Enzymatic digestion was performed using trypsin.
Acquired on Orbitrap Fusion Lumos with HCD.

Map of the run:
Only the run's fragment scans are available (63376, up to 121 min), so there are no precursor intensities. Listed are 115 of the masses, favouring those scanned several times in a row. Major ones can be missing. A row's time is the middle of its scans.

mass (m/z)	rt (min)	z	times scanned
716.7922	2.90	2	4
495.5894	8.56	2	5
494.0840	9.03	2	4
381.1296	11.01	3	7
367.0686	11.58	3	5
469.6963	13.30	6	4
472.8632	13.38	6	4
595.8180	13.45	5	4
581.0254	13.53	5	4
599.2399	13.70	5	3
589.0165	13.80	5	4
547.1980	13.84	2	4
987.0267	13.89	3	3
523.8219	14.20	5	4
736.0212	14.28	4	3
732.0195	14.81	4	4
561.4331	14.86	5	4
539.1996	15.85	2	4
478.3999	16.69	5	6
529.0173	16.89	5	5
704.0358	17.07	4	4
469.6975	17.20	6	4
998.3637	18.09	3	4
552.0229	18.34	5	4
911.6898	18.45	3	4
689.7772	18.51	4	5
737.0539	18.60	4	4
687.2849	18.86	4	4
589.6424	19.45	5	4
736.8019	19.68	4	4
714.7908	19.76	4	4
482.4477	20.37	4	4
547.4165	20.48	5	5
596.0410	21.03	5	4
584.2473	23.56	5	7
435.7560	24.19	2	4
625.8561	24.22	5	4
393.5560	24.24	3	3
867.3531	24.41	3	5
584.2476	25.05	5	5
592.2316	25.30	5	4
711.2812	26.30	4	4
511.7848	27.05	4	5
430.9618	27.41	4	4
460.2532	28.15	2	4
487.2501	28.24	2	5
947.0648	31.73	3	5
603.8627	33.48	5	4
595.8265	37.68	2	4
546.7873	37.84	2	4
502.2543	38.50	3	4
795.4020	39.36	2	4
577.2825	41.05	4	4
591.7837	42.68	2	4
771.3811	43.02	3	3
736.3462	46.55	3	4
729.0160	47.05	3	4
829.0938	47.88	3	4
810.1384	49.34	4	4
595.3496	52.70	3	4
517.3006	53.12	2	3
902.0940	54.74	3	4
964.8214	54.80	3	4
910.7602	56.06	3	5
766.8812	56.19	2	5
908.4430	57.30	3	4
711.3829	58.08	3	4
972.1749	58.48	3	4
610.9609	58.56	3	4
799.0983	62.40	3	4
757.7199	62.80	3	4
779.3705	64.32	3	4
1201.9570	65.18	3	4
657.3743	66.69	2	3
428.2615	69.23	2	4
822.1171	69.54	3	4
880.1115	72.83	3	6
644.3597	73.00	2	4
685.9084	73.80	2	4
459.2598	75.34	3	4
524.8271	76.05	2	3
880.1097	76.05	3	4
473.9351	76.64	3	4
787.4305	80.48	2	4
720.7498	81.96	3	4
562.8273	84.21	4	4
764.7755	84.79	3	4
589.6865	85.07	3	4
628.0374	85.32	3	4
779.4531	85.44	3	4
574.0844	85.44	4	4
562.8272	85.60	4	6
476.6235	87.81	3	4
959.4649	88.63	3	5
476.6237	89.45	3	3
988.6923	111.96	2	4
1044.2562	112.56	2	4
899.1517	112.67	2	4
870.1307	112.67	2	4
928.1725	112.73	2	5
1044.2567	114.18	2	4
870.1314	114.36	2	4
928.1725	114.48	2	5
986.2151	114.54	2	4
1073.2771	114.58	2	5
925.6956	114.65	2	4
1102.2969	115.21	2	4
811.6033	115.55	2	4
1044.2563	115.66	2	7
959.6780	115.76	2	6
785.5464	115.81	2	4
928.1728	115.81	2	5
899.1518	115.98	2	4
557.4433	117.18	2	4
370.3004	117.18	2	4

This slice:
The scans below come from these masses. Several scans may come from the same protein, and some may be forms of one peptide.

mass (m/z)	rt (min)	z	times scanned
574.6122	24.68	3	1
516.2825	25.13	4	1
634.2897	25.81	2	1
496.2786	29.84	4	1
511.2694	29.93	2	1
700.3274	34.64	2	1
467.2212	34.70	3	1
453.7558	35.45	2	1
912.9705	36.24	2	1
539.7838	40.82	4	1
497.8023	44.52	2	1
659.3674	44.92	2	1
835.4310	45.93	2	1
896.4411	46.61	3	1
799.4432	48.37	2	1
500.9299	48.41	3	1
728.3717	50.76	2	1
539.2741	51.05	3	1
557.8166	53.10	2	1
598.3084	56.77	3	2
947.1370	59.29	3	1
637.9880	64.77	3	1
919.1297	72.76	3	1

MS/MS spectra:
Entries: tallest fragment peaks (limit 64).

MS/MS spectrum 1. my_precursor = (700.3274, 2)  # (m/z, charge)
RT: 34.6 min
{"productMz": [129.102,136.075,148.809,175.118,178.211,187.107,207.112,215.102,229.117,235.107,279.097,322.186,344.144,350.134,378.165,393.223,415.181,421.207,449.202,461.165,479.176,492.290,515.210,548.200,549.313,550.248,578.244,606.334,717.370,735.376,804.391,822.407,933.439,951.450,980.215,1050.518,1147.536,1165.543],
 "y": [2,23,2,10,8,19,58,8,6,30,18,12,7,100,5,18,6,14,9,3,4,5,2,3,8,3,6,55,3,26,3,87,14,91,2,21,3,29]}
Peak labels: 175.118 (y1 +R); 322.186 (y2 +F); 393.223 (y3 +A); 492.290 (y4 +V); 549.313 (y5 +G); 606.334 (y6 +G); 735.376 (y7 +E); 822.407 (y8 +S); 951.450 (y9 +E); 1050.518 (y10 +V); 1165.543 (y11 +D); 235.107 (b2 +AY); 350.134 (b3 +D); 449.202 (b4 +V); 578.244 (b5 +E); 717.370 (y7-H2O); 804.391 (y8-H2O); 933.439 (y9-H2O); 1147.536 (y11-H2O); 207.112 (a2); 421.207 (a4); 550.248 (a5); 187.107 (internal DV-CO); 215.102 (internal DV); 229.117 (internal VE); 279.097 (internal YD); 344.144 (internal DVE); 378.165 (internal YDV); 136.075 (Imm-Y)
Best match: AYDVESEGGVAFR, 0.99

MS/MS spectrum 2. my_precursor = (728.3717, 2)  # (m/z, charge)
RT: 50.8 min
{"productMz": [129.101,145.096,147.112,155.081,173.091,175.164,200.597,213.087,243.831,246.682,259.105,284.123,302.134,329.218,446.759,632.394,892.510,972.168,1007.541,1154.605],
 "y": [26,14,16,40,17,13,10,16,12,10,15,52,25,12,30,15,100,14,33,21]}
Peak labels: 147.112 (y1 +K); 632.394 (y6); 892.510 (y8 +PY); 446.759 (y8++); 1007.541 (y9 +D); 1154.605 (y10 +F); 173.091 (b2 +AT); 302.134 (b3 +E); 129.101 (y1-H2O); 155.081 (b2-H2O); 284.123 (b3-H2O); 145.096 (a2); 213.087 (internal DP)
Best match: ATEFDPYSLTLAK, 0.99

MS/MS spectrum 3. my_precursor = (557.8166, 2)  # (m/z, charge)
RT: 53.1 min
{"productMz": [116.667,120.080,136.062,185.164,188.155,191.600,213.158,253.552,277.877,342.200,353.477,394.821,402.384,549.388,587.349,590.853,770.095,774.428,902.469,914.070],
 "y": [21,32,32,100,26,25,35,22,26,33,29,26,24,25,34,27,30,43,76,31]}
Peak labels: 587.349 (y5); 902.469 (y7 +EW); 213.158 (b2 +VI); 342.200 (b3 +E); 185.164 (a2)
Best match: VIEWGELIR, 0.50

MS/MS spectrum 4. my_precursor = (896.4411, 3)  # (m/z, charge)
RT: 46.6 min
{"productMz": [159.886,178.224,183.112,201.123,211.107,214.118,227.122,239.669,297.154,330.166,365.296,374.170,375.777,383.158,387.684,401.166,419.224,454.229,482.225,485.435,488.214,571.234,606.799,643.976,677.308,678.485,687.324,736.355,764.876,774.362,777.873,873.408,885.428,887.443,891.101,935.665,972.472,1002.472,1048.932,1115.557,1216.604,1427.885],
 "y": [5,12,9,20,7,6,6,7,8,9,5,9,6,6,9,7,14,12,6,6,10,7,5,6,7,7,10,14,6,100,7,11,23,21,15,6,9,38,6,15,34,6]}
Peak labels: 419.224 (y4); 677.308 (y6 +EE); 774.362 (y7 +P); 387.684 (y7++); 887.443 (y8 +I); 1002.472 (y9 +D); 1115.557 (y10 +I); 1216.604 (y11 +T); 401.166 (b4); 885.428 (b8); 736.355 (b13++); 211.107 (b2-H2O); 383.158 (b4-H2O); 482.225 (b5-H2O); 777.873 (b14-H2O++); 201.123 (a2); 214.118 (internal NV); 330.166 (internal TID); 374.170 (internal EPF); 488.214 (internal PFEN); 571.234 (internal PEESQ)
Best match: EVDGVKQEPFENVTIDIPEESQGK, 0.90

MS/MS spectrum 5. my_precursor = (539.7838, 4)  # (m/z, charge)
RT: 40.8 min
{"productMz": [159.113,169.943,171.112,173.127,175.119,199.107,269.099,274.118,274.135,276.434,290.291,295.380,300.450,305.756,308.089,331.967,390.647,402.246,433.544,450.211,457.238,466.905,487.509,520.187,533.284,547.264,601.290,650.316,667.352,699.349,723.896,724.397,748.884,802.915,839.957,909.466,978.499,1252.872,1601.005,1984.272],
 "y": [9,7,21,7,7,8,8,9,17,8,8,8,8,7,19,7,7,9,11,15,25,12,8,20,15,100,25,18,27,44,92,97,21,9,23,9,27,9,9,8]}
Peak labels: 175.119 (y1 +R); 450.211 (y4 +SMG); 547.264 (y5 +P); 274.135 (y5++); 199.107 (b2 +TP); 601.290 (b11++); 433.544 (b12+++ +P); 699.349 (b13++ +V); 748.884 (b14++ +V); 171.112 (a2)
Best match: TPALC(+57.02)LHGVHDPVVIPSMGR, 0.90

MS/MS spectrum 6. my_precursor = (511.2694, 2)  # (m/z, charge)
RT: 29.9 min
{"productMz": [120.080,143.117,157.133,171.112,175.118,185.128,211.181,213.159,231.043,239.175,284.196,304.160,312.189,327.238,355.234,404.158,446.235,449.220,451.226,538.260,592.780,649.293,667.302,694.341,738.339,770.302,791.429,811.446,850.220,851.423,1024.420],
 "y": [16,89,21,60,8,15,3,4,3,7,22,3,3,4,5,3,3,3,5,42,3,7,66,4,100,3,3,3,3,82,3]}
Peak labels: 175.118 (y1 +R); 304.160 (y2 +E); 451.226 (y3 +F); 538.260 (y4 +S); 667.302 (y5 +E); 738.339 (y6 +A); 851.423 (y7 +L); 171.112 (b2 +AV); 284.196 (b3 +L); 355.234 (b4 +A); 649.293 (y5-H2O); 143.117 (a2); 327.238 (a4); 157.133 (internal LA-CO); 185.128 (internal LA); 213.159 (internal VL); 120.080 (Imm-F)
Best match: AVLAESFER, 0.99

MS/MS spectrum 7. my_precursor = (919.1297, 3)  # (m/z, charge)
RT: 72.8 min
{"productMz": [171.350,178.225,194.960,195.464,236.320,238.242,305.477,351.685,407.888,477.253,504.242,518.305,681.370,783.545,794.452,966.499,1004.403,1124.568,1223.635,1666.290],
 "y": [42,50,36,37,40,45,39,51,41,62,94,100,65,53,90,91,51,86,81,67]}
Peak labels: 518.305 (y4); 681.370 (y5 +Y); 794.452 (y6 +I); 966.499 (y8 +GD); 1124.568 (y10 +SA); 1223.635 (y11 +V); 504.242 (b5)
Best match: IGDAFPDTFAQQQLVSAGDIYPVFR, 0.90

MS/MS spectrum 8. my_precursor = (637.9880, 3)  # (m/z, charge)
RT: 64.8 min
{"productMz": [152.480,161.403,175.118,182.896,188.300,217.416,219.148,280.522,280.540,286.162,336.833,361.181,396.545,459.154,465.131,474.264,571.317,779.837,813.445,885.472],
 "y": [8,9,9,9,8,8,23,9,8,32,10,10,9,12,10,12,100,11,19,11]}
Peak labels: 175.118 (y1 +R); 361.181 (y3 +AD); 474.264 (y4 +L); 571.317 (y5 +P); 286.162 (y5++); 813.445 (y7 +EL); 219.148 (a2)
Best match: FVEFYGDGLAELPLADR, 0.90

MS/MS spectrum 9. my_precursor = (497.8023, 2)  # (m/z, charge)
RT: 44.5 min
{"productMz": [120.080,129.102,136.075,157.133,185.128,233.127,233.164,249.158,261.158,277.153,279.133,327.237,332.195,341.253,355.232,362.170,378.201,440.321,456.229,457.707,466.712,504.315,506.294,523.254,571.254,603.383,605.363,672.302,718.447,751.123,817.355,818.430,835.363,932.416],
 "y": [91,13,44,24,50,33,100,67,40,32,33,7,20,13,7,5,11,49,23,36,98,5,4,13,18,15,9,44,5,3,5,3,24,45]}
Peak labels: 504.315 (y4); 605.363 (y5 +T); 718.447 (y6 +L); 277.153 (b2 +YL); 129.102 (y1-H2O); 249.158 (a2); 120.080 (Imm-F); 136.075 (Imm-Y)
Best match: YLLTPIFK, 0.65
Looks chimeric with: FLALLPYTDSHGR, 3+, precursor 497.26. Ions: 261.158 (b2); 332.195 (b3); 456.229 (y4); 571.254 (y5); 672.302 (y6); 932.416 (y8)

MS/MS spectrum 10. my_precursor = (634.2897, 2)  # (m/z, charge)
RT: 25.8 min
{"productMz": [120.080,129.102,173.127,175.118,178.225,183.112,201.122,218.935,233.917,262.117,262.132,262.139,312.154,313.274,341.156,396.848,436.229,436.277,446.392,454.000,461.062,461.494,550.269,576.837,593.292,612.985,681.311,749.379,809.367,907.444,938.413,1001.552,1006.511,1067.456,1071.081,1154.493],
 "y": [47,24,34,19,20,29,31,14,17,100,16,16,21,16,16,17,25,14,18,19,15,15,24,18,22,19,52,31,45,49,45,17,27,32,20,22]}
Peak labels: none
Best match: no reliable match

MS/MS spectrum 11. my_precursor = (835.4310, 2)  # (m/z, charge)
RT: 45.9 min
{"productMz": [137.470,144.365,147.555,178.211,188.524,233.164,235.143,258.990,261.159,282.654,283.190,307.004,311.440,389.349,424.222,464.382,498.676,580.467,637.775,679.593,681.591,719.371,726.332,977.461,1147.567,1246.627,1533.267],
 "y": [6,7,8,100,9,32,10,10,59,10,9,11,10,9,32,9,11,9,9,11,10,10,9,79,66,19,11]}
Peak labels: 719.371 (y6); 977.461 (y9 +GSN); 1147.567 (y11 +GI); 1246.627 (y12 +V); 261.159 (b2 +FL); 424.222 (b3 +Y); 233.164 (a2)
Best match: FLYVGIGSNSNITER, 0.90

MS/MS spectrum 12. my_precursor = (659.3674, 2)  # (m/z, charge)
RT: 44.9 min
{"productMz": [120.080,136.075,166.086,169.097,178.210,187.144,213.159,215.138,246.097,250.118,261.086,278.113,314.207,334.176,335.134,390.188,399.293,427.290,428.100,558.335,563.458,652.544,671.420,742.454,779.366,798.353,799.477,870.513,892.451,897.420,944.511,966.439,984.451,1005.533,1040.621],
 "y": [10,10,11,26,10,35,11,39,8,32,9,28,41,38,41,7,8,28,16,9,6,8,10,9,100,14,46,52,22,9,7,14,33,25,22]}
Peak labels: 558.335 (y5); 671.420 (y6 +I); 742.454 (y7 +A); 799.477 (y8 +G); 870.513 (y9 +A); 1040.621 (y11 +GL); 278.113 (b2 +NY); 335.134 (b3 +G); 261.086 (b2-NH3); 250.118 (a2); 334.176 (internal YGL); 136.075 (Imm-Y)
Best match: NYGLAGAIQIAAR, 0.99
Looks chimeric with: TLVIIPTYNER, 2+, precursor 659.87. Ions: 215.138 (b2); 314.207 (b3); 427.290 (b4); 779.366 (y6); 892.451 (y7); 1005.533 (y8)

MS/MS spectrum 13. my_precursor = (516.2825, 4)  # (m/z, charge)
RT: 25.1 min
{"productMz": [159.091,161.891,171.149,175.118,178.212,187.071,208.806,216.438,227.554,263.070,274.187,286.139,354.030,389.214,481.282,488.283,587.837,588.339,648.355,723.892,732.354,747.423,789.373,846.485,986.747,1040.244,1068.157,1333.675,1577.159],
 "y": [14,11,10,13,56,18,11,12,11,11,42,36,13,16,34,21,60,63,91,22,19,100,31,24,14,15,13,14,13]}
Peak labels: 175.118 (y1 +R); 274.187 (y2 +V); 389.214 (y3 +D); 488.283 (y4 +V); 732.354 (y6 +DE); 789.373 (y7 +G); 481.282 (b8++); 587.837 (b10++ +VN); 588.339 (b10++ isotope)
Best match: RIKHPSEIVNVGDEVDVR, 0.90

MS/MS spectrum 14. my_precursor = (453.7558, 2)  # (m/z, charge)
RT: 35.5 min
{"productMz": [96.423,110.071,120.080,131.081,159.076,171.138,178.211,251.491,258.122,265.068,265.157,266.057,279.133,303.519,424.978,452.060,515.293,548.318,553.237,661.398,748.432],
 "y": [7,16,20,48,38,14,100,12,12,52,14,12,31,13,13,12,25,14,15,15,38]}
Peak labels: 279.133 (y2 +PY); 548.318 (y4 +RI); 661.398 (y5 +I); 748.432 (y6 +S); 159.076 (b2 +SA); 515.293 (b5 +SIR); 131.081 (a2)
Best match: SASIRIPY, 0.99

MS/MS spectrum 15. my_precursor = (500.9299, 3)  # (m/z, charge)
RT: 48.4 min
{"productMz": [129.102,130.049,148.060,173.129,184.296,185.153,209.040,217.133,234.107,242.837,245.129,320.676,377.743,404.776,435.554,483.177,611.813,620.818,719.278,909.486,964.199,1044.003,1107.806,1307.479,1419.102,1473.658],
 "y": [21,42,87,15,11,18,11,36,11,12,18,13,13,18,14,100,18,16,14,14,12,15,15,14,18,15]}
Peak labels: 148.060 (y1 +E); 909.486 (b7); 620.818 (b10++ +PFS); 130.049 (y1-H2O); 611.813 (b10-H2O++)
Best match: KINDKYFPFSIE, 0.90

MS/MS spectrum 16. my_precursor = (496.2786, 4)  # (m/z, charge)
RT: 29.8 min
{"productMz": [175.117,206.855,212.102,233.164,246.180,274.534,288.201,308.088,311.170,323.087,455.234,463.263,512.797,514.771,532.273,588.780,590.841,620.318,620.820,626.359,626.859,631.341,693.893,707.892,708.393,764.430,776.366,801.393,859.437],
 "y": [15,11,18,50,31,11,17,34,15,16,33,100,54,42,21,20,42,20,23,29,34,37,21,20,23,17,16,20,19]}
Peak labels: 455.234 (y4); 859.437 (y8); 463.263 (b8++); 512.797 (b9++ +V); 590.841 (b11++ +VG); 626.359 (b12++ +A); 707.892 (b13++ +Y); 764.430 (b14++ +L); 626.859 (b12++ isotope); 708.393 (b13++ isotope)
Best match: RLVRVEGDVVGAYLHGNK, 0.90

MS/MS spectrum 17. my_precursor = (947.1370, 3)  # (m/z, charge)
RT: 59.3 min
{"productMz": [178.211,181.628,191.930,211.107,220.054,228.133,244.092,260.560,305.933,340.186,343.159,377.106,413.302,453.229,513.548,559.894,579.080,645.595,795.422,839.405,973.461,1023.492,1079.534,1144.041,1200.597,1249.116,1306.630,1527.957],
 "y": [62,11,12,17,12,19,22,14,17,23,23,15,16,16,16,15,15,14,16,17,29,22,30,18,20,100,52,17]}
Peak labels: 453.229 (y3 +MFR); 839.405 (y7); 973.461 (y17++); 1079.534 (y19++ +IV); 1144.041 (y20++ +E); 1200.597 (y21++ +L); 1249.116 (y22++ +P); 1306.630 (y23++ +D); 228.133 (b2 +VQ); 343.159 (b3 +D); 795.422 (b7); 211.107 (b2-NH3); 244.092 (internal QD); 340.186 (internal PLE)
Best match: VQDPLEIVGLRDTTTTTC(+57.02)TGVEMFR, 0.90

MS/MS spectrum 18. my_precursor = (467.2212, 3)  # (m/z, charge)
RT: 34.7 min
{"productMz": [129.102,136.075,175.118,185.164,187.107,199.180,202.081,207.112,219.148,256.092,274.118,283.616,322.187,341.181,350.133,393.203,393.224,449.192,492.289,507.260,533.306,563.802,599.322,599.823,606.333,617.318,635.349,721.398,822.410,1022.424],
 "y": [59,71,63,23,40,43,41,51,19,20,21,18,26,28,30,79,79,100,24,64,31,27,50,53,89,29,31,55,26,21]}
The same neutral mass as scan 1, in a different charge state and at about the same time. Shared peaks include scan 1's b3, y1, y2, y3, y4, y6 and y8.
Peak labels: 175.118 (y1 +R); 322.187 (y2 +F); 393.224 (y3 +A); 492.289 (y4 +V); 606.333 (y6 +GG); 822.410 (y8 +SE); 350.133 (b3 +AYD); 207.112 (a2); 136.075 (Imm-Y)
Best match: AYDVESEGGVAFR, 0.99

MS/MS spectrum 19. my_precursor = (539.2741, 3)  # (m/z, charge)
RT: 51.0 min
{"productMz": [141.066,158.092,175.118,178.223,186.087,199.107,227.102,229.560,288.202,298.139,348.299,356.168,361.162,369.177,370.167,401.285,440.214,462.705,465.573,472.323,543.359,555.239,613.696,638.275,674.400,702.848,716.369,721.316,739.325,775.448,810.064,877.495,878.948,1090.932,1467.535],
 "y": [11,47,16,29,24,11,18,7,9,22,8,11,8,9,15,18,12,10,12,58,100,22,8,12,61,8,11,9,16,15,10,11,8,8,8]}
Peak labels: 175.118 (y1 +R); 288.202 (y2 +L); 401.285 (y3 +L); 472.323 (y4 +A); 543.359 (y5 +A); 674.400 (y6 +M); 775.448 (y7 +T); 186.087 (b2 +NA); 158.092 (a2); 199.107 (internal PE-CO); 227.102 (internal PE); 298.139 (internal APE); 369.177 (internal APEA); 440.214 (internal PEAAA); 555.239 (internal PEAAAD)
Best match: NAPEAAADTTMAALLR, 0.99

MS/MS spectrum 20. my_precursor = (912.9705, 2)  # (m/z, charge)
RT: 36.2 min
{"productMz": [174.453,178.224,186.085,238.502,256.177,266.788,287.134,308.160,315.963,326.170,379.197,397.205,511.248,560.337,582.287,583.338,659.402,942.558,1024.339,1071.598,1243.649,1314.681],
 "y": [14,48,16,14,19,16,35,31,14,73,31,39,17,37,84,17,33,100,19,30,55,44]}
Peak labels: 560.337 (y5); 659.402 (y6 +V); 942.558 (y9 +PSV); 1071.598 (y10 +E); 1243.649 (y12 +GD); 1314.681 (y13 +A); 326.170 (b3 +(-17.03)-QIT); 397.205 (b4 +A); 511.248 (b5 +N); 582.287 (b6 +A); 308.160 (b3-H2O); 379.197 (b4-H2O); 186.085 (internal AN); 287.134 (internal TAN)
Best match: (-17.03)-QITANAGDEPSVVADKVK, 0.90

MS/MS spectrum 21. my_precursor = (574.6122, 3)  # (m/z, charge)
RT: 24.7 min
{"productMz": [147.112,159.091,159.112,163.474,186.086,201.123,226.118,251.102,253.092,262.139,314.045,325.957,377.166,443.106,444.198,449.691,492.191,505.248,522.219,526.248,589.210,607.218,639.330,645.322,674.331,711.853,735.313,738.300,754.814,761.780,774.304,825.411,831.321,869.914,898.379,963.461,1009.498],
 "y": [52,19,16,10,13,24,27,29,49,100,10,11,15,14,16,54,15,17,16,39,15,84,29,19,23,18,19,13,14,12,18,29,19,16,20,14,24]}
Peak labels: 147.112 (y1 +K); 526.248 (y4 +SYE); 639.330 (y5 +L); 825.411 (y6 +W); 1009.498 (y8 +PS); 505.248 (y8++); 711.853 (y12++); 186.086 (b2 +AN); 159.091 (Imm-W)
Best match: ANNNGKNPSWLSYEK, 0.99

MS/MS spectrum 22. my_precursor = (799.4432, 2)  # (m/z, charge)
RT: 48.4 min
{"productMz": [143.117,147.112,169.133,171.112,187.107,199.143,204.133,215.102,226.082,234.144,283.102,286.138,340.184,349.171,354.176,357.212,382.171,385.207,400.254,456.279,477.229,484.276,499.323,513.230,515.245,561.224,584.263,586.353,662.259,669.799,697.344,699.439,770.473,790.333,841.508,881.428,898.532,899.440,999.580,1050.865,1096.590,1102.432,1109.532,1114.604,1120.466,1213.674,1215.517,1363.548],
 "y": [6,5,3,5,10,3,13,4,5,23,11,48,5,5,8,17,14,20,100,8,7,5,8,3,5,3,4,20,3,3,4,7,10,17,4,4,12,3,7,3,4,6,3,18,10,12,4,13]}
Peak labels: 147.112 (y1 +K); 204.133 (y2 +G); 400.254 (y4 +PV); 499.323 (y5 +V); 586.353 (y6 +S); 699.439 (y7 +I); 770.473 (y8 +A); 841.508 (y9 +A); 898.532 (y10 +G); 999.580 (y11 +T); 1114.604 (y12 +D); 1213.674 (y13 +V); 171.112 (b2 +GL); 286.138 (b3 +D); 385.207 (b4 +V); 484.276 (b5 +V); 899.440 (b10); 187.107 (y2-NH3); 1096.590 (y12-H2O); 881.428 (b10-H2O); 143.117 (a2); 357.212 (a4); 456.279 (a5); 199.143 (internal VV); 215.102 (internal DV)
Best match: GLDVVDTGAAISVPVGK, 0.99

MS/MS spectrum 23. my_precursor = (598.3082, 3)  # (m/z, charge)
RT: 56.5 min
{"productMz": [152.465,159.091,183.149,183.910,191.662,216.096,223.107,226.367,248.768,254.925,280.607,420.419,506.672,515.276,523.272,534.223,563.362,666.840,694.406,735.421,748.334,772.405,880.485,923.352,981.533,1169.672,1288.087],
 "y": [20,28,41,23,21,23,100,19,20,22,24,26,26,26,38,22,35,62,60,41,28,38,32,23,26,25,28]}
Peak labels: 563.362 (y4); 694.406 (y5 +M); 880.485 (y6 +W); 981.533 (y7 +T); 666.840 (y10++ +TSY); 223.107 (a2); 159.091 (Imm-W)
Best match: SYPITSYTWMIFRK, 0.90

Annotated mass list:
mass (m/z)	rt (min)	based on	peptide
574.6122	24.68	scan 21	ANNNGKNPSWLSYEK
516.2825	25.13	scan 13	RIKHPSEIVNVGDEVDVR
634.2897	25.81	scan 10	unassigned
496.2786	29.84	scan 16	RLVRVEGDVVGAYLHGNK
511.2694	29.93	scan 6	AVLAESFER
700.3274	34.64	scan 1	AYDVESEGGVAFR
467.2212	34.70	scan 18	AYDVESEGGVAFR
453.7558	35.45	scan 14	SASIRIPY
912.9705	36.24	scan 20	(-17.03)-QITANAGDEPSVVADKVK
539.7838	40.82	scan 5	TPALC(+57.02)LHGVHDPVVIPSMGR
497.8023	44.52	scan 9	YLLTPIFK (uncertain)
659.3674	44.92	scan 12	NYGLAGAIQIAAR
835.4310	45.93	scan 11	FLYVGIGSNSNITER
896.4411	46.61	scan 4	EVDGVKQEPFENVTIDIPEESQGK
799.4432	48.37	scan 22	GLDVVDTGAAISVPVGK
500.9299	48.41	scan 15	KINDKYFPFSIE
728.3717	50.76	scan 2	ATEFDPYSLTLAK
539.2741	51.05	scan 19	NAPEAAADTTMAALLR
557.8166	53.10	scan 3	VIEWGELIR (uncertain)
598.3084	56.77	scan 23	SYPITSYTWMIFRK
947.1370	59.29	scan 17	VQDPLEIVGLRDTTTTTC(+57.02)TGVEMFR
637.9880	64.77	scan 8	FVEFYGDGLAELPLADR
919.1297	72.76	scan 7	IGDAFPDTFAQQQLVSAGDIYPVFR